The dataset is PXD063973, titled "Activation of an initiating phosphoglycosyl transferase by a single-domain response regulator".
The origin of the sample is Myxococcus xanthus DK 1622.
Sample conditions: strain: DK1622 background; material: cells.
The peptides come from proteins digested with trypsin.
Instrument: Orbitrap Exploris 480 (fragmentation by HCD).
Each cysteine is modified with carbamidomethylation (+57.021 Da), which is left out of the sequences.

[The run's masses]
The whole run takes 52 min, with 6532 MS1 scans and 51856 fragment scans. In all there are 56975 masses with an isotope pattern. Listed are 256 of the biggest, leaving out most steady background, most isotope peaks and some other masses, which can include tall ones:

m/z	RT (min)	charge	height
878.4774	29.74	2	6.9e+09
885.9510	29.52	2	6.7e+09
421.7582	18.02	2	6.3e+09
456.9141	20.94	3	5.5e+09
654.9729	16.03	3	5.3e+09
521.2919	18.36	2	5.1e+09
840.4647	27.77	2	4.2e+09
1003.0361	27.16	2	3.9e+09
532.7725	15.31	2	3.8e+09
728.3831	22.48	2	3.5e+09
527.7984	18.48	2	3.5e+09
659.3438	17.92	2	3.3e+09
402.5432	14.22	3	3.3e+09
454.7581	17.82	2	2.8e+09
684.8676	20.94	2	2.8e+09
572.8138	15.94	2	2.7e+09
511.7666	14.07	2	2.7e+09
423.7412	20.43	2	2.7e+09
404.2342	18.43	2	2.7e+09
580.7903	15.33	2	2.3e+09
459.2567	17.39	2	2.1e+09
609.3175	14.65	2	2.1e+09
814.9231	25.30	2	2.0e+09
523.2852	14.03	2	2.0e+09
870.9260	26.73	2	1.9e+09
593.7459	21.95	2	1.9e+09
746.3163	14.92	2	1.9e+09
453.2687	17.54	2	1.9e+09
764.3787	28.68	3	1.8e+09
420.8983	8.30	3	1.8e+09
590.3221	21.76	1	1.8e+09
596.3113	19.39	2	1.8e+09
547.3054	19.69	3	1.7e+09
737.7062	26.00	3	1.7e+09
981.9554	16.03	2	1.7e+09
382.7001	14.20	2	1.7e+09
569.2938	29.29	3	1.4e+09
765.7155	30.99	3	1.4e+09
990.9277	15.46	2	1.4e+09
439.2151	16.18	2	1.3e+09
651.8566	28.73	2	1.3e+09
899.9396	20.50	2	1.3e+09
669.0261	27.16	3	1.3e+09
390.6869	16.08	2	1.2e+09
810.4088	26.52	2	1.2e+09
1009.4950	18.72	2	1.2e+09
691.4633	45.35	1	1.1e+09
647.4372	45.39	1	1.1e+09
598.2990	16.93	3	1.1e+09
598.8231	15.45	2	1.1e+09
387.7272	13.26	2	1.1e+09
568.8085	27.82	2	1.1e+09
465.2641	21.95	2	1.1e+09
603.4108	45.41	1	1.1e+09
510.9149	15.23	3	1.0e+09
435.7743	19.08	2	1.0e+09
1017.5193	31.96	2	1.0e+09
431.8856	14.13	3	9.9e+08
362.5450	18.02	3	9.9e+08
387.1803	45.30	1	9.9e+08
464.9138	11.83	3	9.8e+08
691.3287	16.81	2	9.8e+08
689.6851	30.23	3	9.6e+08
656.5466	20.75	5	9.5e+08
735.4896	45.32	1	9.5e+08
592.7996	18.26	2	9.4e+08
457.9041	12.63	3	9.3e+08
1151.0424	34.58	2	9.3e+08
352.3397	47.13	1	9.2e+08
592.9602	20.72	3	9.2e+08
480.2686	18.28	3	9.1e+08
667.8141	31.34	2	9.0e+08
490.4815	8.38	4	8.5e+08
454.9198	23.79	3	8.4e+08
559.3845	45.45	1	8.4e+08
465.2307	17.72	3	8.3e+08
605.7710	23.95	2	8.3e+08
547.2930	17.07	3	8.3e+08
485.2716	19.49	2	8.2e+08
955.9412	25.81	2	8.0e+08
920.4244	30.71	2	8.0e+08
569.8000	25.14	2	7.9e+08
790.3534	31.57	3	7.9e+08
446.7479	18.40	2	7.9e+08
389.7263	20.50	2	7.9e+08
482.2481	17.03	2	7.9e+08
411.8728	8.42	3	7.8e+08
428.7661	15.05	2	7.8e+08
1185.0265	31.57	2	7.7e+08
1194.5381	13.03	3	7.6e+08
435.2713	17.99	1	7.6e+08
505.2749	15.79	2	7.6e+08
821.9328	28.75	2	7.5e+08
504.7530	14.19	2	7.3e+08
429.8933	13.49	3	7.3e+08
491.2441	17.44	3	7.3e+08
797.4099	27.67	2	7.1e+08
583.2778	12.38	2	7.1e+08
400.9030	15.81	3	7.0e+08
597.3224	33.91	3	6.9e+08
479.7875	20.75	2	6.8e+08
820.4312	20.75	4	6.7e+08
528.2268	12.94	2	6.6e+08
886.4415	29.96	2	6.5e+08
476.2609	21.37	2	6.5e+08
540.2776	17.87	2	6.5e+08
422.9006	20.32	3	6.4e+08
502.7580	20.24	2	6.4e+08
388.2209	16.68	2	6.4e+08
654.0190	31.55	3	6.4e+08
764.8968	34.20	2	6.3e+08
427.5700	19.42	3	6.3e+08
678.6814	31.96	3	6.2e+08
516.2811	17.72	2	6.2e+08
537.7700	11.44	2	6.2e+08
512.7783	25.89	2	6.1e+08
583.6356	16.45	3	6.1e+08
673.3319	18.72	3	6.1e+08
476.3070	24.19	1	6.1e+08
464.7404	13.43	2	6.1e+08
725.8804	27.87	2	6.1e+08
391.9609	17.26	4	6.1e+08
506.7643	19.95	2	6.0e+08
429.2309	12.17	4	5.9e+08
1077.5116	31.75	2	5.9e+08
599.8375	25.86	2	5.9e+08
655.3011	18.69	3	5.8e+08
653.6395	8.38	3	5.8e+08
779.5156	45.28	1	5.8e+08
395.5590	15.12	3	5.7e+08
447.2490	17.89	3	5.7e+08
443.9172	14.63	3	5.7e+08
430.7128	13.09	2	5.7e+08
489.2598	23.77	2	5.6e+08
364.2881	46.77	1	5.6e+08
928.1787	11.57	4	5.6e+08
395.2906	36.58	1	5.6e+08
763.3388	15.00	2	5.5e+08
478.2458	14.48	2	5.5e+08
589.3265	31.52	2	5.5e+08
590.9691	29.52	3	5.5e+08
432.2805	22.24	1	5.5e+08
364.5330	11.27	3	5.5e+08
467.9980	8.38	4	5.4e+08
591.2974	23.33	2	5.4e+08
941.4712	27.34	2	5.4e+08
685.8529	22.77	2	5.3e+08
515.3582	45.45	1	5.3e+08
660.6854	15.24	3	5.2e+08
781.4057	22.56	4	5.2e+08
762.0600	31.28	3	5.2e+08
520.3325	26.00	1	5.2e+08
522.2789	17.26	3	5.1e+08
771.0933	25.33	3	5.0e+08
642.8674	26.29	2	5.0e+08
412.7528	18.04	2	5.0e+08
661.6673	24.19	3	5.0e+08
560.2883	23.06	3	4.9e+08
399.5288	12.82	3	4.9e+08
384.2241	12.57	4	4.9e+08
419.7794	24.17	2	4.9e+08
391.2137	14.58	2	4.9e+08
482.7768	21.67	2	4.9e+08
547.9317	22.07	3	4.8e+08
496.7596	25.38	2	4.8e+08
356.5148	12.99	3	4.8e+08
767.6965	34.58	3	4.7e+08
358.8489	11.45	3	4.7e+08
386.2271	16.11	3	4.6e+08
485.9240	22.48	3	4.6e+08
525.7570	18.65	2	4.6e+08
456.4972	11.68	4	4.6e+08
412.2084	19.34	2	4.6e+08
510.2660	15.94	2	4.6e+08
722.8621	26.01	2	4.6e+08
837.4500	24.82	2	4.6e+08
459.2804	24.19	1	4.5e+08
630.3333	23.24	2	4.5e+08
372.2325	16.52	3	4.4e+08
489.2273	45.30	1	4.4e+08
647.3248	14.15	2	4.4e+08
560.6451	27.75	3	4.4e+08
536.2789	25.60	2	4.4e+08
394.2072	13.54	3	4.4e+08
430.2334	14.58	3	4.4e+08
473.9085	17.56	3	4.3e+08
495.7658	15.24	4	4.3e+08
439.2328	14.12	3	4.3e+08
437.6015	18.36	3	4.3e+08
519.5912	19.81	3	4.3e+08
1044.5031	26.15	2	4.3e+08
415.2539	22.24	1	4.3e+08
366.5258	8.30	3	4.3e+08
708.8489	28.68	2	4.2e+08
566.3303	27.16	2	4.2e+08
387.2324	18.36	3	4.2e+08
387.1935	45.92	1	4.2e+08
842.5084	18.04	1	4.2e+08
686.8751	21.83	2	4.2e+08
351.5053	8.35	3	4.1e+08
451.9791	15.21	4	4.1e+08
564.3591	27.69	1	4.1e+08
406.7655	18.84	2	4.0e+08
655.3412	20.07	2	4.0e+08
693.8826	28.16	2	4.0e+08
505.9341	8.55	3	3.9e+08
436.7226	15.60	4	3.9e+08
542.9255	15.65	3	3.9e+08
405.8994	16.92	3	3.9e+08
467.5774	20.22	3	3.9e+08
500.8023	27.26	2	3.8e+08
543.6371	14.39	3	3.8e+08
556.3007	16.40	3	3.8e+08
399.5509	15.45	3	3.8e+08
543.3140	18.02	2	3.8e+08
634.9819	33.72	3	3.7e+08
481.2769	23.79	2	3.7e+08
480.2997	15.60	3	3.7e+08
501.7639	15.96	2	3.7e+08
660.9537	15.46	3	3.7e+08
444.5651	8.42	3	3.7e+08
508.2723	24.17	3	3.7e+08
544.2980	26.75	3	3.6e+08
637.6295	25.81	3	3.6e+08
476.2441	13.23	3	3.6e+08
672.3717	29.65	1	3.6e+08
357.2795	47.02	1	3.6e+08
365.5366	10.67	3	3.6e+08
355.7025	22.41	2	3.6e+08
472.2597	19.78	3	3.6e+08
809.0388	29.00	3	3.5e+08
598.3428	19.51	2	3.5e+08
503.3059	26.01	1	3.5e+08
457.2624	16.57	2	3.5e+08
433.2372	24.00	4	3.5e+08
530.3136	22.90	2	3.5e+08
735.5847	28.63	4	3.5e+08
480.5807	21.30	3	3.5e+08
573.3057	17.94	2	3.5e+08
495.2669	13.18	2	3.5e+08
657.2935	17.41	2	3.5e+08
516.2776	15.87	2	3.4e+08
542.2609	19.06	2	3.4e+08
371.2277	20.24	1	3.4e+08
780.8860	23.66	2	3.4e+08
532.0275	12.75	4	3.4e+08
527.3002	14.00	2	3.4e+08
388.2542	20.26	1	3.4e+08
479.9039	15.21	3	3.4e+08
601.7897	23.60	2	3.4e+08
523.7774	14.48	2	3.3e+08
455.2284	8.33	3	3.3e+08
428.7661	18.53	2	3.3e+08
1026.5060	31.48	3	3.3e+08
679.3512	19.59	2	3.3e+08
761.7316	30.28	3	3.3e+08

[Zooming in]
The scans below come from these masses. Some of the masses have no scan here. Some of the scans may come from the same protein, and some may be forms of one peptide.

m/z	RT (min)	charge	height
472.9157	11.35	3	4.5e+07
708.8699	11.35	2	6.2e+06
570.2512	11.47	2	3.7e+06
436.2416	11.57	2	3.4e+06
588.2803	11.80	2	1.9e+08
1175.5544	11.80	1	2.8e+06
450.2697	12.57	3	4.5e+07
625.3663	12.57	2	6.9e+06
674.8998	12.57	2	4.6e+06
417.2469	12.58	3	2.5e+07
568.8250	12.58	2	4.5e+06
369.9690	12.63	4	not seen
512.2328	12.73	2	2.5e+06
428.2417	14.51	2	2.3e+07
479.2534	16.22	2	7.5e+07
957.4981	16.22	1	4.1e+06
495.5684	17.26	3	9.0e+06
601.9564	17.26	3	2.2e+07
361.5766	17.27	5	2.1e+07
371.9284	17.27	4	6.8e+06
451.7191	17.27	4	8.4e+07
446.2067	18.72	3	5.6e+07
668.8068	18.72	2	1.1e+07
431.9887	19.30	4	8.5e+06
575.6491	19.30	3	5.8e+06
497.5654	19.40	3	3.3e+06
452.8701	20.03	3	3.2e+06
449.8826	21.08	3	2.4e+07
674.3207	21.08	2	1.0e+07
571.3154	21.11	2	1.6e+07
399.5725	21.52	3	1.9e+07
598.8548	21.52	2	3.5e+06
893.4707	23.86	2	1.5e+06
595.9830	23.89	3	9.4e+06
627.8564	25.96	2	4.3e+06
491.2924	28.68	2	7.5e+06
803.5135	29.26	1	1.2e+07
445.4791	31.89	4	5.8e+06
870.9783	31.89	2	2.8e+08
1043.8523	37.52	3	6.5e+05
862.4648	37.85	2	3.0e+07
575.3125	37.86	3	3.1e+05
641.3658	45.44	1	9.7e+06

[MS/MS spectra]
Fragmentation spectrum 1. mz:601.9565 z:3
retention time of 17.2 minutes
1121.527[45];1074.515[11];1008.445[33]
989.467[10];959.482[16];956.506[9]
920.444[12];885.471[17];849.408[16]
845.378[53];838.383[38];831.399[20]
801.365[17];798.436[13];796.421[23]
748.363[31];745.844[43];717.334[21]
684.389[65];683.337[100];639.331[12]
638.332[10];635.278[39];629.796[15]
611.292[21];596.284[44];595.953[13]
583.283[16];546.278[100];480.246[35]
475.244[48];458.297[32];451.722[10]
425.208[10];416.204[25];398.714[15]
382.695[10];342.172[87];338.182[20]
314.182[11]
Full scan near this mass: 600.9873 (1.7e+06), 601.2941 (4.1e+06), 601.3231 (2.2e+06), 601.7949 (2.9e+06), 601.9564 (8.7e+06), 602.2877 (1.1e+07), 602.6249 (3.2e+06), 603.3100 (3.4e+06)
Fragment assignments: 338.182: y2; 475.244: y3; 546.278: y4; 683.337: y5; 342.172: y5++; 796.421: y6; 398.714: y6++; 959.482: y7; 480.246: y7++; 1074.515: y8; 611.292: y9++; 717.334: y11++; 745.844: y12++; 838.383: y14++; 314.182: b3; 583.283: b6; 845.378: b8; 1008.445: b9; 1121.527: b10; 629.796: b11++; 801.365: y13-NH3++; 595.953: precursor-H2O+++; 596.284: precursor-NH3+++
ID: KGQGPDFDYLHAHYR
Probability: 99%

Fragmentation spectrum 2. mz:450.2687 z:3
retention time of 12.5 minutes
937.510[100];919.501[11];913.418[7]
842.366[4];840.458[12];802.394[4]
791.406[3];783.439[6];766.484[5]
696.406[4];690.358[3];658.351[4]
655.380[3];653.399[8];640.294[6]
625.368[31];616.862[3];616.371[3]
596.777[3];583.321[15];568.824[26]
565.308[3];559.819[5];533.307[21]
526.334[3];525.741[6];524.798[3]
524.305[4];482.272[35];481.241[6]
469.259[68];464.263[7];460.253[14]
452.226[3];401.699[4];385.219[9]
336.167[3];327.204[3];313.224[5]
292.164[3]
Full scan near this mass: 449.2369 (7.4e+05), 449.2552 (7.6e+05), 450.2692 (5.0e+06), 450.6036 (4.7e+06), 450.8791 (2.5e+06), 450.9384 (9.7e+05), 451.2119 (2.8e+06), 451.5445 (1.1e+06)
Fragment assignments: 385.219: y3; 482.272: y4; 583.321: y5; 292.164: y5++; 696.406: y6; 783.439: y7; 840.458: y8; 937.510: y9; 469.259: y9++; 533.307: y10++; 568.824: y11++; 625.368: y12++; 653.399: b7; 327.204: b7++; 766.484: b8; 464.263: y4-H2O; 565.308: y5-H2O; 919.501: y9-H2O; 460.253: y9-H2O++; 524.305: y10-H2O++; 524.798: y10-NH3++; 559.819: y11-H2O++; 313.224: internal-LAK; 336.167: internal-TPH
ID: VLAKPGSITPHTK
Probability: 99%

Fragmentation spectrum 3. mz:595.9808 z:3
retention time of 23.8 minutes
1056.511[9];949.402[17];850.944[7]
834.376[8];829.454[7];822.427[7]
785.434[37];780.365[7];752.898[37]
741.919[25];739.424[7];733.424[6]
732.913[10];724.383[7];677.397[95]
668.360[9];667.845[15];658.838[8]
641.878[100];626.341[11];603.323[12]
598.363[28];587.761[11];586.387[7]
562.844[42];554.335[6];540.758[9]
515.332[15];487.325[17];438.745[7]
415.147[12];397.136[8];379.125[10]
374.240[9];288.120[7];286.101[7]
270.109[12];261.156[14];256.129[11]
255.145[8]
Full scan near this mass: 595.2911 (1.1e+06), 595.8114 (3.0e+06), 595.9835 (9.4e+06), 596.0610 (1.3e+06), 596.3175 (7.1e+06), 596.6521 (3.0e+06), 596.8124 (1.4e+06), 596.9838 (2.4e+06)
Fragment assignments: 562.844: y9++; 598.363: y10++; 641.878: y11++; 677.397: y12++; 741.919: y13++; 785.434: y14++; 554.335: y9-NH3++; 732.913: y13-H2O++; 286.101: b3-H2O; 415.147: b4-H2O; 256.129: internal-SAP; 270.109: internal-SEA-H2O; 288.120: internal-SEA
ID: ESSEASAPLERELLVR
Probability: 90%

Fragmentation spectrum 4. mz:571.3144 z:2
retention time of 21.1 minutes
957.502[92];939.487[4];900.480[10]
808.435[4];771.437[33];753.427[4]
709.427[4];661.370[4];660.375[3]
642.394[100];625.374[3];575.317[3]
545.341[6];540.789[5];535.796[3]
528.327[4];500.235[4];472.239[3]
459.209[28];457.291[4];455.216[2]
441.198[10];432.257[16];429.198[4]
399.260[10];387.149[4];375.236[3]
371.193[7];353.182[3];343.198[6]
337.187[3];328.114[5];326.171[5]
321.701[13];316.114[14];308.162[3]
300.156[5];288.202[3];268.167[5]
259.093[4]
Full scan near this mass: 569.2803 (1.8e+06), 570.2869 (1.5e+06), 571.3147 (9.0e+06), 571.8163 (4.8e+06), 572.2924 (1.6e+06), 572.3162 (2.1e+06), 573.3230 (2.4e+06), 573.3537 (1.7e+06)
Fragment assignments: 288.202: y2; 375.236: y3; 432.257: y4; 545.341: y5; 642.394: y6; 321.701: y6++; 771.437: y7; 900.480: y8; 957.502: y9; 535.796: y10++; 371.193: b4; 500.235: b5; 625.374: y6-NH3; 753.427: y7-H2O; 939.487: y9-H2O; 353.182: b4-H2O; 343.198: a4; 472.239: a5; 259.093: internal-EE; 268.167: internal-PIG; 300.156: internal-LGE; 316.114: internal-GEE; 429.198: internal-LGEE
ID: ALGEEPIGSLR
Probability: 99%

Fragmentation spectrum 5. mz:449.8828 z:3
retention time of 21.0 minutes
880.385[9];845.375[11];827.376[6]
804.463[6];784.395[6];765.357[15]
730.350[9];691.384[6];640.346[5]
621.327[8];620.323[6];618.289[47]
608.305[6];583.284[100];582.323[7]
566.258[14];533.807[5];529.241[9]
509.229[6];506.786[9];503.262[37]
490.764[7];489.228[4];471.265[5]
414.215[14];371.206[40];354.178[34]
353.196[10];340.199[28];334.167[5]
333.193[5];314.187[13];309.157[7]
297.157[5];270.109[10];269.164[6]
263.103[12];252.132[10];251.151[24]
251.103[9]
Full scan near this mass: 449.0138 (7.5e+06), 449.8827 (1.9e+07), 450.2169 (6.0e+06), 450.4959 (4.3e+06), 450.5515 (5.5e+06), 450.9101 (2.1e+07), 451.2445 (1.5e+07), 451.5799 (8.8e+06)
Relative to scan 1, the neutral mass is about 456.22 Da lighter. Shared peaks include that scan's b3, b6 and b8. Moved by the same mass, divided by the ion's charge: scan 1's y6 to 340.199 (y3 here), y7 to 503.262 (y4 here), y7++ to 252.132 (y4++ here), y8 to 618.289 (y5 here), y11++ to 489.228 (y8++ here).
Fragment assignments: 340.199: y3; 503.262: y4; 252.132: y4++; 618.289: y5; 765.357: y6; 880.385: y7; 489.228: y8++; 314.187: b3; 371.206: b4; 583.284: b6; 730.350: b7; 845.375: b8; 297.157: b3-NH3; 353.196: b4-H2O; 354.178: b4-NH3; 566.258: b6-NH3; 827.376: b8-H2O; 251.151: internal-LH; 263.103: internal-DF; 270.109: internal-GPD; 414.215: internal-YLH; 529.241: internal-DYLH
ID: KGQGPDFDYLHA
Probability: 99%

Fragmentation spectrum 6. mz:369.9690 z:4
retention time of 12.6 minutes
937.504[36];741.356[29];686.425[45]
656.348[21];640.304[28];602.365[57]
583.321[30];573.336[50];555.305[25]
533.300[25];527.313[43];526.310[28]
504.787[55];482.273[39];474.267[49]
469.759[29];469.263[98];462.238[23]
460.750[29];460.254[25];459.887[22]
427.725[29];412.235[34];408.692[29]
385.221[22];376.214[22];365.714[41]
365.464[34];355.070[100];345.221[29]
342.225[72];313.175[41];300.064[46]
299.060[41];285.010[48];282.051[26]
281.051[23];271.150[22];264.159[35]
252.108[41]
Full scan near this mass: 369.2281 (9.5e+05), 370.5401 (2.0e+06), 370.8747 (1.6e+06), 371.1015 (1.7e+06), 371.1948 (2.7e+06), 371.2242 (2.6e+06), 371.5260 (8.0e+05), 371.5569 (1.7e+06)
Against scan 2, the neutral mass is about 128.06 Da heavier. Recurring here: scan 2's y3, y4, y5, y9, y9++ and y10++.
Fragment assignments: 385.221: y3; 482.273: y4; 583.321: y5; 937.504: y9; 469.263: y9++; 313.175: y9+++; 533.300: y10++; 460.254: y9-H2O++; 460.750: y9-NH3++; 365.464: precursor-H2O++++; 365.714: precursor-NH3++++
ID: QVLAKPGSITPHTK
Probability: 70%

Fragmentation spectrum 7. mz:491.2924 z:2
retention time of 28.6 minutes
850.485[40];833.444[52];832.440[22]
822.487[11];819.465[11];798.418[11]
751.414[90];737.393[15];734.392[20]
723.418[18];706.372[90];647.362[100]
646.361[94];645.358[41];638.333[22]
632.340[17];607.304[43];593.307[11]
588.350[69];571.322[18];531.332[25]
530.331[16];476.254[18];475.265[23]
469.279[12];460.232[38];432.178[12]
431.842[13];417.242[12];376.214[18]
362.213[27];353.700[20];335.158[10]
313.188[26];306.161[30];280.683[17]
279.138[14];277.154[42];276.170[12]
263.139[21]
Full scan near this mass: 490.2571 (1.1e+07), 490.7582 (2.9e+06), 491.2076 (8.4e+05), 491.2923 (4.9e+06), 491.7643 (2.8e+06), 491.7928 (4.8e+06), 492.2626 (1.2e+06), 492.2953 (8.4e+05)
Fragment assignments: 276.170: b2; 475.265: b4; 588.350: b5; 751.414: b6; 376.214: b6++; 850.485: b7; 571.322: b5-NH3; 734.392: b6-NH3; 833.444: b7-NH3; 723.418: a6; 822.487: a7; 313.188: internal-AQI; 476.254: internal-AQIY
ID: FKAQIYVL
Probability: 95%

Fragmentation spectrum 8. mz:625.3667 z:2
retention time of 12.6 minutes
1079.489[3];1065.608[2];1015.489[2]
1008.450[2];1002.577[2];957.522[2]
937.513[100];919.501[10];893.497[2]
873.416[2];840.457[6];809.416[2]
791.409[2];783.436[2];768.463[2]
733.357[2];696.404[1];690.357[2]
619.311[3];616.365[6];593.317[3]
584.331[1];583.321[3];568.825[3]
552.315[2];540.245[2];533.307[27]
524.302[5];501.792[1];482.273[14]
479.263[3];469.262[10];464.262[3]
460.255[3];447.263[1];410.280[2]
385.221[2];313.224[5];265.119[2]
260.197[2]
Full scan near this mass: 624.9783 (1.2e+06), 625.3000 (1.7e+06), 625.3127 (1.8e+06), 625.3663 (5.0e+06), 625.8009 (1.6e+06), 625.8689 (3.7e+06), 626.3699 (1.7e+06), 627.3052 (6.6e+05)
Against scan 2, the neutral mass is about 99.07 Da lighter. The two peak together, so the shorter may have broken off the longer in the ion source. Shared peaks include scan 2's y5, y6, y7, y8, y9, y9++, y10++ and y11++.
Fragment assignments: 385.221: y3; 482.273: y4; 583.321: y5; 696.404: y6; 783.436: y7; 840.457: y8; 937.513: y9; 469.262: y9++; 1065.608: y10; 533.307: y10++; 568.825: y11++; 313.224: b3; 410.280: b4; 768.463: b8; 1002.577: b10; 501.792: b10++; 552.315: b11++; 464.262: y4-H2O; 919.501: y9-H2O; 460.255: y9-H2O++; 524.302: y10-H2O++; 616.365: precursor-H2O++
ID: LAKPGSITPHTK
Probability: 99%

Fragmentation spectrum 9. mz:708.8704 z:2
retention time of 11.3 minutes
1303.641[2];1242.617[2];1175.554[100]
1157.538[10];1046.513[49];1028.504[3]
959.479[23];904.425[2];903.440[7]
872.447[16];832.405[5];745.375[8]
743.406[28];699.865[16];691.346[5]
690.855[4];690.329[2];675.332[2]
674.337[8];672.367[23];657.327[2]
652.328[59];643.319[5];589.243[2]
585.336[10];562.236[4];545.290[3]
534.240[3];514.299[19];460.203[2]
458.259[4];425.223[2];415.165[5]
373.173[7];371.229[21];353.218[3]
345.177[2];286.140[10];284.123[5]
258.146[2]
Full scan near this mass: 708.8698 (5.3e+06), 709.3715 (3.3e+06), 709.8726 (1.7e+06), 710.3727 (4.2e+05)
Fragment assignments: 514.299: y4; 585.336: y5; 672.367: y6; 743.406: y7; 872.447: y8; 959.479: y9; 1046.513: y10; 1175.554: y11; 1303.641: y12; 652.328: y12++; 371.229: b3; 458.259: b4; 545.290: b5; 674.337: b6; 745.375: b7; 832.405: b8; 903.440: b9; 1242.617: b12; 1028.504: y10-H2O; 1157.538: y11-H2O; 643.319: y12-H2O++; 353.218: b3-H2O; 699.865: precursor-H2O++; 258.146: internal-KE; 345.177: internal-KES
ID: IKESSEASAPLER
Probability: 99%

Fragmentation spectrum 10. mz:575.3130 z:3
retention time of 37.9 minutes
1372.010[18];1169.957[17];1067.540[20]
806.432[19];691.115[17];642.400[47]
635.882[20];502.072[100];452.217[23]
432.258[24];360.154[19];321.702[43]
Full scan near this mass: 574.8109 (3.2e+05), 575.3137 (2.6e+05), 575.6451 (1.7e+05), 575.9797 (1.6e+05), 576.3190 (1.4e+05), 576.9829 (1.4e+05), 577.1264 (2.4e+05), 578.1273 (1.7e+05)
Against scan 4, this peptide measures about 582.30 Da heavier. Recurring here: scan 4's y4, y6 and y6++.
Fragment assignments: 432.258: y4; 642.400: y6; 321.702: y6++; 452.217: b5-H2O; 806.432: b9-H2O
ID: [Gln->pyro-Glu]-QSGTLLALGEEPIGSLR
Probability: 60%

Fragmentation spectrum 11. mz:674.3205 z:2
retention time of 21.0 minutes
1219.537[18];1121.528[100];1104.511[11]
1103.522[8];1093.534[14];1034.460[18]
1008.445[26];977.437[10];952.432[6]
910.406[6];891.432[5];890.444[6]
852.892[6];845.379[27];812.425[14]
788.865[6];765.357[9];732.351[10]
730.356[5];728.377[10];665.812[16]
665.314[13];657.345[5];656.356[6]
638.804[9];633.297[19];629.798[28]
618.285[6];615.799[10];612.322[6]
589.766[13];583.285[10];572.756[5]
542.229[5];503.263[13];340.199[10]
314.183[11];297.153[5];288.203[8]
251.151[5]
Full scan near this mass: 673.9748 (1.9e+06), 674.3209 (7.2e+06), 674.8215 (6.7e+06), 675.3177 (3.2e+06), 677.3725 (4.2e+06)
Same neutral mass as scan 5, at another charge and at about the same time. The peaks in common include scan 5's b3, b6, b7, b8, y3, y4, y5 and y6.
Fragment assignments: 340.199: y3; 503.263: y4; 618.285: y5; 765.357: y6; 977.437: y8; 1034.460: y9; 1219.537: y11; 314.183: b3; 583.285: b6; 730.356: b7; 845.379: b8; 1008.445: b9; 1121.528: b10; 629.798: b11++; 572.756: y10-H2O++; 297.153: b3-NH3; 1103.522: b10-H2O; 1104.511: b10-NH3; 1093.534: a10; 665.314: precursor-H2O++; 665.812: precursor-NH3++; 251.151: internal-LH
ID: KGQGPDFDYLHA
Probability: 99%

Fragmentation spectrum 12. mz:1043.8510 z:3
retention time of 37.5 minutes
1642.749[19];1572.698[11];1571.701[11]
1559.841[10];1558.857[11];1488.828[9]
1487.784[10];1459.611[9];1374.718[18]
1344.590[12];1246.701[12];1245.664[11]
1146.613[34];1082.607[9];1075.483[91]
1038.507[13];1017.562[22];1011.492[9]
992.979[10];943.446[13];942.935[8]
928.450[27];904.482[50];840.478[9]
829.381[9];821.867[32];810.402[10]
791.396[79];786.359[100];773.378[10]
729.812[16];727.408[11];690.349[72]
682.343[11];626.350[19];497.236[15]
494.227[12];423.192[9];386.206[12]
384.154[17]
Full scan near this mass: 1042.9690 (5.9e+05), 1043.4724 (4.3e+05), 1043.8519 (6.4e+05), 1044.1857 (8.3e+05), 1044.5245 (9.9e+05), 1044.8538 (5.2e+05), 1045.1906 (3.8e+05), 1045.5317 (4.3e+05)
Fragment assignments: 423.192: y3; 494.227: y4; 690.349: y6; 791.396: y7; 904.482: y8; 1017.562: y9; 1146.613: y10; 1245.664: y11; 1374.718: y12; 1487.784: y13; 1558.857: y14; 682.343: b6; 1075.483: b9; 1344.590: b12; 1571.701: b14; 1642.749: b15; 626.350: y6-CH4SO; 773.378: y7-H2O; 840.478: y8-CH4SO; 1082.607: y10-CH4SO; 384.154: internal-PGDN; 497.236: internal-PGDNI; 1572.698: b14 iso1
ID: LPENVEMVM[Dioxidation]PGDNIAIEVELITPVAM[Oxidation]EK
Probability: 65%
Close rivals: LPENVEM[Dioxidation]VMPGDNIAIEVELITPVAM[Oxidation]EK - 25%

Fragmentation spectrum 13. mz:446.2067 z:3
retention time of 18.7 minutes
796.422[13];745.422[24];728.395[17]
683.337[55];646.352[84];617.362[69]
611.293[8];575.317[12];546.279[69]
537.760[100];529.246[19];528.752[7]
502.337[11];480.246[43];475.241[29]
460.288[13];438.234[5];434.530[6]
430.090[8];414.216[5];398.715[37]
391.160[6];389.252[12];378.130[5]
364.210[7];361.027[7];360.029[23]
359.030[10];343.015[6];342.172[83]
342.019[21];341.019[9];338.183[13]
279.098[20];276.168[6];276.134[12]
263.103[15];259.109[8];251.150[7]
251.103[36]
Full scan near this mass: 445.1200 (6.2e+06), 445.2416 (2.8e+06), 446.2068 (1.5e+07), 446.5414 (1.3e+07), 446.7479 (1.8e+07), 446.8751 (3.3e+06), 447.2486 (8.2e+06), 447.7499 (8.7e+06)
Compared with scan 1, this peptide measures about 467.25 Da lighter. Recurring here: that scan's y3, y4, y5, y5++, y6, y6++, y7++ and y9++. Moved by the same mass: that scan's b8 to 378.130 (b3 here).
Fragment assignments: 338.183: y2; 475.241: y3; 546.279: y4; 683.337: y5; 342.172: y5++; 796.422: y6; 398.715: y6++; 480.246: y7++; 537.760: y8++; 611.293: y9++; 263.103: b2; 378.130: b3; 528.752: y8-H2O++; 251.103: internal-DY-CO; 251.150: internal-LH; 279.098: internal-DY; 414.216: internal-YLH
ID: DFDYLHAHYR
Probability: 99%

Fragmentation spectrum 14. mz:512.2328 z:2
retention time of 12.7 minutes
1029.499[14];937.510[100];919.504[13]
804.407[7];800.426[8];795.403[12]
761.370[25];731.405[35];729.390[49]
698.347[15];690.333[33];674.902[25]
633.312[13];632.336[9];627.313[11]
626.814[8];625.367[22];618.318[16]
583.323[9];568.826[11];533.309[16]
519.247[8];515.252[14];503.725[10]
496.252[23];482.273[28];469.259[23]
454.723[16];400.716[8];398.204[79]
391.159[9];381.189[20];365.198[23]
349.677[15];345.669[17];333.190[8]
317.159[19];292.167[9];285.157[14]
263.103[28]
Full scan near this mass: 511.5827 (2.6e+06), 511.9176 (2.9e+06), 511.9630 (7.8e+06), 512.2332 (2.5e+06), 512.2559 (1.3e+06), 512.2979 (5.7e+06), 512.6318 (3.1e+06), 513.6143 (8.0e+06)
Fragment assignments: 333.190: y3; 496.252: y4; 633.312: y5; 317.159: y5++; 690.333: y6; 345.669: y6++; 761.370: y7; 381.189: y7++; 454.723: y8++; 263.103: b2; 391.159: b4; 503.725: precursor-NH3++
ID: N[Deamidated]FAGHYSAR
Probability: 90%

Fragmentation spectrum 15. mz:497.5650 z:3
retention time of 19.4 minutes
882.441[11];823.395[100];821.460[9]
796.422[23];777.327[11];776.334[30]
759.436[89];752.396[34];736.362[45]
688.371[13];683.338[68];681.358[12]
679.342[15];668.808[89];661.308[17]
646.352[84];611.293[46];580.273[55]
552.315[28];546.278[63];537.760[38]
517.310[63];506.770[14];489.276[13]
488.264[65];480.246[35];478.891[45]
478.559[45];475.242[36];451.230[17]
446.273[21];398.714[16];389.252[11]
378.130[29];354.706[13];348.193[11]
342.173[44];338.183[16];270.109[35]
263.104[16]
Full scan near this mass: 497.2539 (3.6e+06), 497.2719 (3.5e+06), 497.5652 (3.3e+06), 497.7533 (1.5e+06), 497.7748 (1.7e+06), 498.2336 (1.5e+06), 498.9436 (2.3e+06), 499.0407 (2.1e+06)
Against scan 13, this peptide measures about 154.07 Da heavier. Shared peaks include scan 13's y4, y5, y5++, y6, y6++, y7++, y8++ and y9++.
Fragment assignments: 338.183: y2; 475.242: y3; 546.278: y4; 683.338: y5; 342.173: y5++; 796.422: y6; 398.714: y6++; 480.246: y7++; 537.760: y8++; 611.293: y9++; 668.808: y10++; 478.559: y11+++; 270.109: b3; 378.130: internal-DFD; 478.891: y11+++ iso1
ID: GPDFDYLHAHYR
Probability: 99%

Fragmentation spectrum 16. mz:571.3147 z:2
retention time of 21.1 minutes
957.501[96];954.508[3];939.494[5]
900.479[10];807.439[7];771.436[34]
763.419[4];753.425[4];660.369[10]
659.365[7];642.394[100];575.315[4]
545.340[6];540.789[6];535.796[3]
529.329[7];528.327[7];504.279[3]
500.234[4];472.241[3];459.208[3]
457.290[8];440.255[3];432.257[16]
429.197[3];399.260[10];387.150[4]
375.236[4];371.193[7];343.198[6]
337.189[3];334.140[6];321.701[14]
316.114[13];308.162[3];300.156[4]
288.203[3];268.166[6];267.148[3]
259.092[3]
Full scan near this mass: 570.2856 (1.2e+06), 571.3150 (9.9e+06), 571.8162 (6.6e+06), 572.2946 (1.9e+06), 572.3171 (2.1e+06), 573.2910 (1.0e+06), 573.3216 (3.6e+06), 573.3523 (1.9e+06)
Same precursor as scan 4 and at about the same time. Shared peaks include scan 4's y4, y5, y6, y6++, y7, y8, y9 and y10++.
Fragment assignments: 288.203: y2; 375.236: y3; 432.257: y4; 545.340: y5; 642.394: y6; 321.701: y6++; 771.436: y7; 900.479: y8; 957.501: y9; 535.796: y10++; 371.193: b4; 500.234: b5; 753.425: y7-H2O; 939.494: y9-H2O; 343.198: a4; 472.241: a5; 259.092: internal-EE; 268.166: internal-PIG; 300.156: internal-LGE; 316.114: internal-GEE; 429.197: internal-LGEE
ID: ALGEEPIGSLR
Probability: 99%

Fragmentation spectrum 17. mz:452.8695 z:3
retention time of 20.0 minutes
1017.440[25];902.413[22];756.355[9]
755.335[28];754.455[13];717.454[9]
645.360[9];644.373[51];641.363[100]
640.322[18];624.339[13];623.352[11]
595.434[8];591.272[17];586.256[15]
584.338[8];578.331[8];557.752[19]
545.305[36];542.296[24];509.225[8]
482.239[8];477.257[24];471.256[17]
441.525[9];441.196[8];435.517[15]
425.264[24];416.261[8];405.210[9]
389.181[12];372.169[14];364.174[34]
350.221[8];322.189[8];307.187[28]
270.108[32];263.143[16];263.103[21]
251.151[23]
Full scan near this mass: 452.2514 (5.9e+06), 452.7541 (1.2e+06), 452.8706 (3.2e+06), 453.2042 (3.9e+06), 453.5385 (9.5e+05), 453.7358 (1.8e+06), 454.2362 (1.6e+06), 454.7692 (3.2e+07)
Fragment assignments: 364.174: y3; 477.257: y4; 640.322: y5; 755.335: y6; 902.413: y7; 1017.440: y8; 509.225: y8++; 557.752: y9++; 372.169: y9+++; 586.256: y10++; 270.108: internal-GPD; 322.189: internal-LHA
ID: GQGPDFDYLHAH
Probability: 99%

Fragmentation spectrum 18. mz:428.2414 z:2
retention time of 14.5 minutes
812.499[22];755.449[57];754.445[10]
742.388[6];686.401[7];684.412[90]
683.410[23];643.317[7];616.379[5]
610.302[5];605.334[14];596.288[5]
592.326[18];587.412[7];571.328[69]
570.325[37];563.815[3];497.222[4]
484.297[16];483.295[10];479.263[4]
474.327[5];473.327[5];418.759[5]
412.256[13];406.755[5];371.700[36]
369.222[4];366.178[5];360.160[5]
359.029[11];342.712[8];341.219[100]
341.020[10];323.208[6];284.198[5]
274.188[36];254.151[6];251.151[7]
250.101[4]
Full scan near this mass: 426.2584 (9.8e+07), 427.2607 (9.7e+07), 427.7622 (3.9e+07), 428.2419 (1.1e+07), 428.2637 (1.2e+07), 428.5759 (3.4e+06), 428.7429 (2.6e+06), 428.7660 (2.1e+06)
Fragment assignments: 605.334: y5; 742.388: y6; 371.700: y6++; 251.151: b2; 366.178: b3; 479.263: b4; 610.302: b5
ID: IHDLMVK
Probability: 90%
Another precursor seems to contribute: VALSAAPPK, 2+, precursor 427.26. Ions: 284.198: b3; 341.219: y3; 412.256: y4; 483.295: y5; 570.325: y6; 683.410: y7; 754.445: y8

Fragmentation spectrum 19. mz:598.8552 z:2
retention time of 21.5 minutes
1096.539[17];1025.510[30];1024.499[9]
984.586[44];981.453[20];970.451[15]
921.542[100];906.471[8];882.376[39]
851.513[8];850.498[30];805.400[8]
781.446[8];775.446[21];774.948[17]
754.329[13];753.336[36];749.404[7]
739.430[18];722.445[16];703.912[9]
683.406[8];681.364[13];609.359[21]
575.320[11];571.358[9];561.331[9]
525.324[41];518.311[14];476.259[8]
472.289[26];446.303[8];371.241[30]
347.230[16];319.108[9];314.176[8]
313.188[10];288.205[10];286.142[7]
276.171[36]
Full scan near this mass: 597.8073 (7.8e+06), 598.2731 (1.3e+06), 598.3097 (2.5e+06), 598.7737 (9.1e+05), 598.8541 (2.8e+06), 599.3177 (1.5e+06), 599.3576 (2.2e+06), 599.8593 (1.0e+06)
Fragment assignments: 347.230: y3; 446.303: y4; 609.359: y5; 722.445: y6; 921.542: y8; 525.324: y9++; 276.171: b2; 850.498: b7; 313.188: internal-AQI
ID: FKAQIYVLSK
Probability: 99%

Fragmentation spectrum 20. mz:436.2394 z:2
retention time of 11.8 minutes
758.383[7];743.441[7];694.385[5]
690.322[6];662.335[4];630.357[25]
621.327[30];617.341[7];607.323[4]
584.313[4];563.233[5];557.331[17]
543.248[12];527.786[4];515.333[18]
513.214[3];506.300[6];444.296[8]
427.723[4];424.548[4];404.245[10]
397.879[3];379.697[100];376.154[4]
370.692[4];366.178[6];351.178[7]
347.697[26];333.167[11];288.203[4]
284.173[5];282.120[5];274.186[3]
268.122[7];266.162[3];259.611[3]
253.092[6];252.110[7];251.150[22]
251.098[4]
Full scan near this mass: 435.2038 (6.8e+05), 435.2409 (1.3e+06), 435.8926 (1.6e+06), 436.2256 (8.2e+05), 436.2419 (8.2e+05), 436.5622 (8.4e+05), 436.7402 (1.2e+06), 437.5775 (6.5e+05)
Compared with scan 18, the neutral mass is about 16.00 Da heavier. Recurring here: scan 18's b2 and b3. Moved by the same mass, divided by the ion's charge: that scan's y5 to 621.327, y6 to 758.383, y6++ to 379.697.
Fragment assignments: 506.300: y4; 621.327: y5; 758.383: y6; 379.697: y6++; 251.150: b2; 366.178: b3; 557.331: y5-CH4SO; 694.385: y6-CH4SO; 347.697: y6-CH4SO++; 370.692: y6-H2O++; 427.723: precursor-NH3++; 253.092: internal-HD; 376.154: internal-DLM[Oxidation]; 513.214: internal-HDLM[Oxidation]
ID: IHDLM[Oxidation]VK
Probability: 85%

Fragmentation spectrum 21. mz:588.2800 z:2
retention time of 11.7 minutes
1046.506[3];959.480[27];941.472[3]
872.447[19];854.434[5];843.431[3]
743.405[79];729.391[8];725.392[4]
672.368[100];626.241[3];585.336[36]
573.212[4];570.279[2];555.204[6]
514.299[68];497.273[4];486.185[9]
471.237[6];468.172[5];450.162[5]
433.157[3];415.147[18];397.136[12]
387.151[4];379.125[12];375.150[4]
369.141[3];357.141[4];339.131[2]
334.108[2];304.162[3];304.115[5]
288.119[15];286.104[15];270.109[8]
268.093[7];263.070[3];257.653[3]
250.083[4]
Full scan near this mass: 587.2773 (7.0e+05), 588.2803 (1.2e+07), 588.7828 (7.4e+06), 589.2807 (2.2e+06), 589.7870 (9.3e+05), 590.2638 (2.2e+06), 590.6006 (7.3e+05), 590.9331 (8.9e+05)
Compared with scan 9, this peptide measures about 241.18 Da lighter. Recurring here: scan 9's y4, y5, y6, y7, y8, y9 and y10. Shifted by that mass: that scan's b5 to 304.115 (b3 here), b6 to 433.157 (b4 here).
Fragment assignments: 304.162: y2; 514.299: y4; 585.336: y5; 672.368: y6; 743.405: y7; 872.447: y8; 959.480: y9; 1046.506: y10; 304.115: b3; 433.157: b4; 497.273: y4-NH3; 725.392: y7-H2O; 854.434: y8-H2O; 941.472: y9-H2O; 471.237: y9-H2O++; 286.104: b3-H2O; 415.147: b4-H2O; 486.185: b5-H2O; 573.212: b6-H2O; 270.109: internal-SEA-H2O; 288.119: internal-SEA; 375.150: internal-SSEA
ID: ESSEASAPLER
Probability: 99%

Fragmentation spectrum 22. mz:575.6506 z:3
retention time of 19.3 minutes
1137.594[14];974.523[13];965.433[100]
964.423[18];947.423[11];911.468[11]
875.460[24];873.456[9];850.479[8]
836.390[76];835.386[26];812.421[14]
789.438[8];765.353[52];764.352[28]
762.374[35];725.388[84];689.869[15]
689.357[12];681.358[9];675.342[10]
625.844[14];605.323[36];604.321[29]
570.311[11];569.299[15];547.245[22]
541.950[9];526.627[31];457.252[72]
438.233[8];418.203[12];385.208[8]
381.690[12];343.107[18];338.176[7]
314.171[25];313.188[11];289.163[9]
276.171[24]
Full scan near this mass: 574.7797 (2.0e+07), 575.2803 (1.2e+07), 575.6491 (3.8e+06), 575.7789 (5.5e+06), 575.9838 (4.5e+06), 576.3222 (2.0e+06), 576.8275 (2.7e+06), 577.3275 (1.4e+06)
Against scan 19, this peptide measures about 528.23 Da heavier. Shared peaks include that scan's b2 and b7. Shifted by that mass, divided by the ion's charge: scan 19's y3 to 875.460 (y8 here), y4 to 974.523 (y9 here), y5 to 1137.594 (y10 here), y9++ to 789.438 (y14++ here).
Fragment assignments: 289.163: y3; 418.203: y4; 547.245: y5; 675.342: y6; 338.176: y6++; 762.374: y7; 381.690: y7++; 875.460: y8; 438.233: y8++; 974.523: y9; 1137.594: y10; 569.299: y10++; 625.844: y11++; 689.869: y12++; 725.388: y13++; 789.438: y14++; 526.627: y14+++; 276.171: b2; 850.479: b7; 681.358: y12-NH3++; 457.252: b4-H2O; 313.188: internal-AQI
ID: FKAQIYVLSKEEGGR
Probability: 99%

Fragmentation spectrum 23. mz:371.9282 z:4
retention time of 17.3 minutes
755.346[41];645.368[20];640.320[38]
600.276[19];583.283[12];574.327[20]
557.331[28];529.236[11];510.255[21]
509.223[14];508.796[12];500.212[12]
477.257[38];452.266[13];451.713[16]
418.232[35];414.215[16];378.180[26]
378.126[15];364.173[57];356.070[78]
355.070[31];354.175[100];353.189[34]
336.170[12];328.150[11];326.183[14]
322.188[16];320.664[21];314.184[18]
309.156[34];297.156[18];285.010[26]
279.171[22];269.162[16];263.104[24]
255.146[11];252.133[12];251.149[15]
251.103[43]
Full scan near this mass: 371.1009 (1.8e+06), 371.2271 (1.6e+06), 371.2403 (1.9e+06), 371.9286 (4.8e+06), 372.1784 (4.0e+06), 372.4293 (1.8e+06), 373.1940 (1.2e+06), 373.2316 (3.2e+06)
Relative to scan 17, this peptide measures about 128.10 Da heavier. The peaks in common include that scan's y3, y4, y5, y6 and y8++.
Fragment assignments: 364.173: y3; 477.257: y4; 640.320: y5; 320.664: y5++; 755.346: y6; 378.180: y6++; 451.713: y7++; 509.223: y8++; 314.184: b3; 583.283: b6; 297.156: b3-NH3; 353.189: b4-H2O; 354.175: b4-NH3; 251.149: internal-LH; 263.104: internal-DF; 322.188: internal-LHA; 378.126: internal-DFD; 414.215: internal-YLH
ID: KGQGPDFDYLHAH
Probability: 99%

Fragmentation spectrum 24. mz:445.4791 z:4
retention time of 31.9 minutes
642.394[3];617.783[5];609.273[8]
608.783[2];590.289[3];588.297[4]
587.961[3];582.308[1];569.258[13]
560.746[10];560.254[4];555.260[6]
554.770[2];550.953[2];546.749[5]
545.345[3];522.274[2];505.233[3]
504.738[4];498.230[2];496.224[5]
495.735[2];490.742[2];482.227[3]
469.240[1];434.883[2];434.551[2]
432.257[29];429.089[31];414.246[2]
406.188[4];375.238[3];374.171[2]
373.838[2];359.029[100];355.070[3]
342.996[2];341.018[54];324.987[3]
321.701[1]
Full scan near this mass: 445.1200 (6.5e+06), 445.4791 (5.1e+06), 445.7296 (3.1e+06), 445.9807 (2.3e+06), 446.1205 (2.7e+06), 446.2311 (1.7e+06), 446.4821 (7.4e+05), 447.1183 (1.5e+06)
Fragment assignments: 375.238: y3; 432.257: y4; 545.345: y5; 642.394: y6; 321.701: y6++; 498.230: y9++; 554.770: y10++; 590.289: y11++; 374.171: b4; 414.246: y4-H2O; 469.240: b5-H2O
ID: QSGTLLALGEEPIGSLR, carrying a calcium ion in place of two protons (+37.947 Da) at an undetermined site
Probability: 40%

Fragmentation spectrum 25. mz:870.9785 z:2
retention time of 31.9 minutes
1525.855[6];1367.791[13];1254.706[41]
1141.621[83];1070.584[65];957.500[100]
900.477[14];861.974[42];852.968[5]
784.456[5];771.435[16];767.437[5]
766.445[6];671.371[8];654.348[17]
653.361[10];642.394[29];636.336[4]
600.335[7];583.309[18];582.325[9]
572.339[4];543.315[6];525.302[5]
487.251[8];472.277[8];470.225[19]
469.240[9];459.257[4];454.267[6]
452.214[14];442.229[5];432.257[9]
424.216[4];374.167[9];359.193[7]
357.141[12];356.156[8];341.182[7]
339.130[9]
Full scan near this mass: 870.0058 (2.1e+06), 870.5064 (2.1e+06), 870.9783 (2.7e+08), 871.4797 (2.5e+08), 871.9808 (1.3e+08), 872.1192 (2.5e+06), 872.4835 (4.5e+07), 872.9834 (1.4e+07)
Against scan 16, this peptide measures about 599.33 Da heavier. The peaks in common include scan 16's y4, y6, y7, y8 and y9.
Fragment assignments: 432.257: y4; 642.394: y6; 771.435: y7; 900.477: y8; 957.500: y9; 1070.584: y10; 1141.621: y11; 1254.706: y12; 1367.791: y13; 1525.855: y15; 374.167: b4; 487.251: b5; 600.335: b6; 671.371: b7; 784.456: b8; 442.229: y8-NH3++; 356.156: b4-H2O; 357.141: b4-NH3; 469.240: b5-H2O; 470.225: b5-NH3; 582.325: b6-H2O; 583.309: b6-NH3; 653.361: b7-H2O; 654.348: b7-NH3; 766.445: b8-H2O; 767.437: b8-NH3; 459.257: a5; 572.339: a6; 861.974: precursor-H2O++; 359.193: internal-SGTL
ID: QSGTLLALGEEPIGSLR
Probability: 99%

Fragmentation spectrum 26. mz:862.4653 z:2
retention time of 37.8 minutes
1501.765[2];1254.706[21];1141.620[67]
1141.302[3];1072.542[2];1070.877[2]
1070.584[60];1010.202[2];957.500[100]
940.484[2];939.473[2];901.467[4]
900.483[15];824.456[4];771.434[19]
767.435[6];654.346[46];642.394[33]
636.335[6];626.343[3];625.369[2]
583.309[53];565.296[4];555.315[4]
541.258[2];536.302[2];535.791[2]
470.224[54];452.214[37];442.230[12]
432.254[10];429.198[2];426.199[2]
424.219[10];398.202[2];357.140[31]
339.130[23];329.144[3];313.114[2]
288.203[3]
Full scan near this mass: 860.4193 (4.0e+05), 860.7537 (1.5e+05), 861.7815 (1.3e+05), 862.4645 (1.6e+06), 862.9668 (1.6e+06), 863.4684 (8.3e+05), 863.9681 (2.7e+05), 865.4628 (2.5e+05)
Against scan 25, this peptide measures about 17.03 Da lighter. The peaks in common include that scan's y4, y6, y7, y8, y9, y10, y11 and y12. Moved by the same mass: that scan's b4 to 357.140, b5 to 470.224, b6 to 583.309, b7 to 654.346, b8 to 767.435.
Fragment assignments: 288.203: y2; 432.254: y4; 642.394: y6; 771.434: y7; 900.483: y8; 957.500: y9; 1070.584: y10; 535.791: y10++; 1141.620: y11; 1254.706: y12; 357.140: b4; 470.224: b5; 583.309: b6; 654.346: b7; 767.435: b8; 824.456: b9; 625.369: y6-NH3; 442.230: y8-NH3++; 339.130: b4-H2O; 452.214: b5-H2O; 565.296: b6-H2O; 636.335: b7-H2O; 329.144: a4; 555.315: a6; 429.198: internal-LGEE
ID: [Gln->pyro-Glu]-QSGTLLALGEEPIGSLR
Probability: 99%

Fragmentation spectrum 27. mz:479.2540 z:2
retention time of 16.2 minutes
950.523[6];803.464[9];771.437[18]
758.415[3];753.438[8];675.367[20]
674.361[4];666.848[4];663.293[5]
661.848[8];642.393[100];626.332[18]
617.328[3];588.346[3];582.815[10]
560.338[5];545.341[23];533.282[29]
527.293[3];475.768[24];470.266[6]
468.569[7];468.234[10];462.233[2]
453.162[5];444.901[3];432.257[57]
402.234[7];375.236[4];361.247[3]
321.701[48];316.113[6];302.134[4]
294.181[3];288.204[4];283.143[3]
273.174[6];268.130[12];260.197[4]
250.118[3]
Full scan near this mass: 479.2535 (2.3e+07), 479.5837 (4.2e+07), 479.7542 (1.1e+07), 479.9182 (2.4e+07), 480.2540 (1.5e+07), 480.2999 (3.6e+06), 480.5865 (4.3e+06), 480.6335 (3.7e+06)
Against scan 4, this peptide measures about 184.12 Da lighter. Shared peaks include that scan's y2, y3, y4, y5, y6, y6++ and y7. Shifted by that mass: that scan's b5 to 316.113 (b3 here).
Fragment assignments: 288.204: y2; 375.236: y3; 432.257: y4; 545.341: y5; 273.174: y5++; 642.393: y6; 321.701: y6++; 771.437: y7; 316.113: b3
ID: GEEPIGSLR
Probability: 99%

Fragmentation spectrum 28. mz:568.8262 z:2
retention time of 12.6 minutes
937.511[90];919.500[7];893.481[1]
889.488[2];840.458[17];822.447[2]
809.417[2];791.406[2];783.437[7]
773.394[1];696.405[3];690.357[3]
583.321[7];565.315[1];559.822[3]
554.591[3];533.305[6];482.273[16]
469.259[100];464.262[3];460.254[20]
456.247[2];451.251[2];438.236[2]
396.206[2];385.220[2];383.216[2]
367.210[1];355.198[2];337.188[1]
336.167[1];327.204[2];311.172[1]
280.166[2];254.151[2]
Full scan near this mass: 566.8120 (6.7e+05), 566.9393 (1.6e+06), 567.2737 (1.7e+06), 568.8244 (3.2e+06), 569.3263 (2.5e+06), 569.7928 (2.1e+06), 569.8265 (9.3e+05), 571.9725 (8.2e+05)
Compared with scan 8, the neutral mass is about 113.08 Da lighter. The two peak together, so the shorter may have broken off the longer in the ion source. The peaks in common include scan 8's y4, y5, y6, y7, y8, y9, y9++ and y10++. Moved by the same mass: scan 8's b10 to 889.488 (b9 here).
Fragment assignments: 385.220: y3; 482.273: y4; 583.321: y5; 696.405: y6; 783.437: y7; 840.458: y8; 937.511: y9; 469.259: y9++; 533.305: y10++; 889.488: b9; 367.210: y3-H2O; 464.262: y4-H2O; 565.315: y5-H2O; 383.216: y7-H2O++; 822.447: y8-H2O; 919.500: y9-H2O; 460.254: y9-H2O++; 280.166: b3-NH3; 337.188: b4-NH3; 559.822: precursor-H2O++; 336.167: internal-TPH; 355.198: internal-PGSI; 456.247: internal-PGSIT
ID: AKPGSITPHTK
Probability: 99%

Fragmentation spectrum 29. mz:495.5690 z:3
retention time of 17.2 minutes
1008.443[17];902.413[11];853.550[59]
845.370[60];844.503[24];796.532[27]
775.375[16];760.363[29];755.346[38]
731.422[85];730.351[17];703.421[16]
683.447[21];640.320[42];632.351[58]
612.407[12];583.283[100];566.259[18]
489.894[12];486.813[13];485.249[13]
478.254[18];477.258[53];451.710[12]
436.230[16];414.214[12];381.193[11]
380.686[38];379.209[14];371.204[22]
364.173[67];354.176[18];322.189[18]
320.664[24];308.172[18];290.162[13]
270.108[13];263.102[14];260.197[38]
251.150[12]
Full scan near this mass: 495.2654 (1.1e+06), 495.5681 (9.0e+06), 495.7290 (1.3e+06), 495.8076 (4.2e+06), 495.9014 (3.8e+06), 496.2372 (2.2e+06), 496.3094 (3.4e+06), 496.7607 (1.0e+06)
Same neutral mass as scan 23, at another charge and at about the same time. The peaks in common include scan 23's b6, y3, y4, y5, y5++, y6 and y7++.
Fragment assignments: 364.173: y3; 477.258: y4; 640.320: y5; 320.664: y5++; 755.346: y6; 902.413: y7; 451.710: y7++; 371.204: b4; 583.283: b6; 730.351: b7; 845.370: b8; 1008.443: b9; 354.176: b4-NH3; 566.259: b6-NH3; 489.894: precursor-NH3+++; 251.150: internal-LH; 263.102: internal-DF; 270.108: internal-GPD; 322.189: internal-LHA; 414.214: internal-YLH; 485.249: internal-YLHA
ID: KGQGPDFDYLHAH
Probability: 99%

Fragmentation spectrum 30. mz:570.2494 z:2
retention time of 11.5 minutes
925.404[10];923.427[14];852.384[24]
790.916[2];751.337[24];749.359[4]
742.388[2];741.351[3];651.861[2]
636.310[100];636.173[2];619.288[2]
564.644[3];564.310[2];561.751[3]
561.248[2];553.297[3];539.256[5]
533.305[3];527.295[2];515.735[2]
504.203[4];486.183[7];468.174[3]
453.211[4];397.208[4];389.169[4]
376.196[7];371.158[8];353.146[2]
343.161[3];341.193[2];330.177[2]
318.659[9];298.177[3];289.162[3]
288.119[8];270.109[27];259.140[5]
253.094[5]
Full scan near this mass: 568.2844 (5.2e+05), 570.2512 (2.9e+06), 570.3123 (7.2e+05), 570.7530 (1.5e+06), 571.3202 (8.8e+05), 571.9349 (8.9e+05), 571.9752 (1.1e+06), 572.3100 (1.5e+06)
Fragment assignments: 289.162: y3; 376.196: y4; 539.256: y5; 636.310: y6; 318.659: y6++; 751.337: y7; 852.384: y8; 923.427: y9; 288.119: b3; 389.169: b4; 619.288: y6-NH3; 453.211: y9-H2O++; 270.109: b3-H2O; 371.158: b4-H2O; 486.183: b5-H2O; 561.248: precursor-H2O++
ID: N[Deamidated]TATDPYSGGR
Probability: 98%

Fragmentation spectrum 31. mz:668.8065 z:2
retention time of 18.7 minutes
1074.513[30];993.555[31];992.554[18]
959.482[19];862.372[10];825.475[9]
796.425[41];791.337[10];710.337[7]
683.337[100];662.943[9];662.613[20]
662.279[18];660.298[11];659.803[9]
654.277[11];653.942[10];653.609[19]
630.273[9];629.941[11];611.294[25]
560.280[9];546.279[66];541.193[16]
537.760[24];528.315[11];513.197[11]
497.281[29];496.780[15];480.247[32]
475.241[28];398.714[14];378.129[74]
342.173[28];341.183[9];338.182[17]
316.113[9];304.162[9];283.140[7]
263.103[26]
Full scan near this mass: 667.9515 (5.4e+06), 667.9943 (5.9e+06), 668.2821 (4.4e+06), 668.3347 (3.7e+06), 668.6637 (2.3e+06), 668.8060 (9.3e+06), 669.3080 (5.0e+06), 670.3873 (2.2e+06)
The same neutral mass as scan 13, in a different charge state and at about the same time. Recurring here: scan 13's y4, y5, y5++, y6, y6++, y7++, y8++ and y9++.
Fragment assignments: 338.182: y2; 475.241: y3; 546.279: y4; 683.337: y5; 342.173: y5++; 796.425: y6; 398.714: y6++; 959.482: y7; 480.247: y7++; 1074.513: y8; 537.760: y8++; 611.294: y9++; 263.103: b2; 378.129: b3; 541.193: b4; 654.277: b5; 791.337: b6; 862.372: b7; 513.197: a4; 659.803: precursor-H2O++; 660.298: precursor-NH3++
ID: DFDYLHAHYR
Probability: 99%

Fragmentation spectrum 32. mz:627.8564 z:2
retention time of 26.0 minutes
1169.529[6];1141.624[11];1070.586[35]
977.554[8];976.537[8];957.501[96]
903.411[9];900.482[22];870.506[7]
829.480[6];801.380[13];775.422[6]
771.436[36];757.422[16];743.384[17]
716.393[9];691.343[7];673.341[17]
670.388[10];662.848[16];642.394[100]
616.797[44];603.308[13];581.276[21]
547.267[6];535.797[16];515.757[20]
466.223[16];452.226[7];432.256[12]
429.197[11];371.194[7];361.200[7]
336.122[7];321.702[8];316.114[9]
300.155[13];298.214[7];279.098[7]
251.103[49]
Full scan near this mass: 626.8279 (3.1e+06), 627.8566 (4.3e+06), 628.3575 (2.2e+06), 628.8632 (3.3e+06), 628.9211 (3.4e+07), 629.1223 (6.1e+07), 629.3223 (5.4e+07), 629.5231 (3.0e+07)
Against scan 16, this peptide measures about 113.08 Da heavier. Shared peaks include scan 16's y4, y6, y6++, y7, y8, y9 and y10++.
Fragment assignments: 432.256: y4; 642.394: y6; 321.702: y6++; 771.436: y7; 900.482: y8; 957.501: y9; 1070.586: y10; 535.797: y10++; 1141.624: y11; 298.214: b3; 300.155: internal-LGE; 316.114: internal-GEE; 371.194: internal-ALGE; 429.197: internal-LGEE
ID: LALGEEPIGSLR
Probability: 99%

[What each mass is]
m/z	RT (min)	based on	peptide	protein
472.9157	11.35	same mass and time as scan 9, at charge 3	IKESSEASAPLER	2-oxoisovalerate dehydrogenase subunit alpha (Q1D3P1)
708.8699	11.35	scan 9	IKESSEASAPLER	2-oxoisovalerate dehydrogenase subunit alpha (Q1D3P1)
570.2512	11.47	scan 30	N[Deamidated]TATDPYSGGR	2-oxoisovalerate dehydrogenase subunit alpha (Q1D3P1)
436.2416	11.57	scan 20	IHDLM[Oxidation]VK	2-oxoisovalerate dehydrogenase subunit alpha (Q1D3P1)
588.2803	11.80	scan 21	ESSEASAPLER	2-oxoisovalerate dehydrogenase subunit alpha (Q1D3P1)
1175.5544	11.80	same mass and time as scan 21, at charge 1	ESSEASAPLER	2-oxoisovalerate dehydrogenase subunit alpha (Q1D3P1)
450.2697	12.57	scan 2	VLAKPGSITPHTK	tuf1 (or a close relative)
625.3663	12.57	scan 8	LAKPGSITPHTK	tuf1 (or a close relative)
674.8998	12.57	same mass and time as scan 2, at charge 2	VLAKPGSITPHTK	tuf1 (or a close relative)
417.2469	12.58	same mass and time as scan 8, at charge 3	LAKPGSITPHTK	tuf1 (or a close relative)
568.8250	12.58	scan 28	AKPGSITPHTK	tuf1 (or a close relative)
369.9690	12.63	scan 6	QVLAKPGSITPHTK (uncertain)	tuf1 (or a close relative), if the peptide is right
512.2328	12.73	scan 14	N[Deamidated]FAGHYSAR	2-oxoisovalerate dehydrogenase subunit alpha (Q1D3P1)
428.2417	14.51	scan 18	IHDLMVK	2-oxoisovalerate dehydrogenase subunit alpha (Q1D3P1)
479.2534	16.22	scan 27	GEEPIGSLR	2-oxoisovalerate dehydrogenase subunit alpha (Q1D3P1)
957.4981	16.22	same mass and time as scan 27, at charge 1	GEEPIGSLR	2-oxoisovalerate dehydrogenase subunit alpha (Q1D3P1)
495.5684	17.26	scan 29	KGQGPDFDYLHAH	2-oxoisovalerate dehydrogenase subunit alpha (Q1D3P1)
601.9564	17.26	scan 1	KGQGPDFDYLHAHYR	2-oxoisovalerate dehydrogenase subunit alpha (Q1D3P1)
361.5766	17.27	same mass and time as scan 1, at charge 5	KGQGPDFDYLHAHYR	2-oxoisovalerate dehydrogenase subunit alpha (Q1D3P1)
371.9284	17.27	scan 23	KGQGPDFDYLHAH	2-oxoisovalerate dehydrogenase subunit alpha (Q1D3P1)
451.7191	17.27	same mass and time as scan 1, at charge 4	KGQGPDFDYLHAHYR	2-oxoisovalerate dehydrogenase subunit alpha (Q1D3P1)
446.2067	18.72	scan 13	DFDYLHAHYR	2-oxoisovalerate dehydrogenase subunit alpha (Q1D3P1)
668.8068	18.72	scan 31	DFDYLHAHYR	2-oxoisovalerate dehydrogenase subunit alpha (Q1D3P1)
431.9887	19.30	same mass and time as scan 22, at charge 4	FKAQIYVLSKEEGGR	tuf1 (or a close relative)
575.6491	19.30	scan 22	FKAQIYVLSKEEGGR	tuf1 (or a close relative)
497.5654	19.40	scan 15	GPDFDYLHAHYR	2-oxoisovalerate dehydrogenase subunit alpha (Q1D3P1)
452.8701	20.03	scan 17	GQGPDFDYLHAH	2-oxoisovalerate dehydrogenase subunit alpha (Q1D3P1)
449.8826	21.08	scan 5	KGQGPDFDYLHA	2-oxoisovalerate dehydrogenase subunit alpha (Q1D3P1)
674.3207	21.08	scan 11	KGQGPDFDYLHA	2-oxoisovalerate dehydrogenase subunit alpha (Q1D3P1)
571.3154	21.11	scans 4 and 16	ALGEEPIGSLR	2-oxoisovalerate dehydrogenase subunit alpha (Q1D3P1)
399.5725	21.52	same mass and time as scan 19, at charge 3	FKAQIYVLSK	tuf1 (or a close relative)
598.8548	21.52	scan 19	FKAQIYVLSK	tuf1 (or a close relative)
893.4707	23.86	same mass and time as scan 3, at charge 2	ESSEASAPLERELLVR	2-oxoisovalerate dehydrogenase subunit alpha (Q1D3P1)
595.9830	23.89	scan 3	ESSEASAPLERELLVR	2-oxoisovalerate dehydrogenase subunit alpha (Q1D3P1)
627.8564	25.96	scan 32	LALGEEPIGSLR	2-oxoisovalerate dehydrogenase subunit alpha (Q1D3P1)
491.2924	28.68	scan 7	FKAQIYVL	tuf1 (or a close relative)
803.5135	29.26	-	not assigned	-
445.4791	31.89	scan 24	QSGTLLALGEEPIGSLR plus a calcium ion in place of two protons (+37.947 Da), site not determined (only a guess)	2-oxoisovalerate dehydrogenase subunit alpha (Q1D3P1), if the peptide is right
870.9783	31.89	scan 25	QSGTLLALGEEPIGSLR	2-oxoisovalerate dehydrogenase subunit alpha (Q1D3P1)
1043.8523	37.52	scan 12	LPENVEMVM[Dioxidation]PGDNIAIEVELITPVAM[Oxidation]EK (site uncertain)	tuf1 (or a close relative)
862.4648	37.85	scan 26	[Gln->pyro-Glu]-QSGTLLALGEEPIGSLR	2-oxoisovalerate dehydrogenase subunit alpha (Q1D3P1)
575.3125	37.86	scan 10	[Gln->pyro-Glu]-QSGTLLALGEEPIGSLR (uncertain)	2-oxoisovalerate dehydrogenase subunit alpha (Q1D3P1), if the peptide is right
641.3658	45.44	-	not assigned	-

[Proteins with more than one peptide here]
- Scans 1, 3, 4, 5, 9, 11, 13, 14, 15, 16, 17, 18, 20, 21, 23, 25, 26, 27, 29, 30, 31 and 32: 16 peptides of 2-oxoisovalerate dehydrogenase subunit alpha (MXAN_4564, Q1D3P1). These scans cover residues 7-31, 70-101 and 105-124 of its 336 residues. Scans 10 and 24 may belong here too.
- Scans 2, 7, 8, 12, 19, 22 and 28: 7 peptides of Elongation factor Tu 1 (tuf1, Q1D7V1). These scans cover residues 294-321 and 346-373 of its 396 residues. Each could also come from a close relative. Scan 6 may belong here too.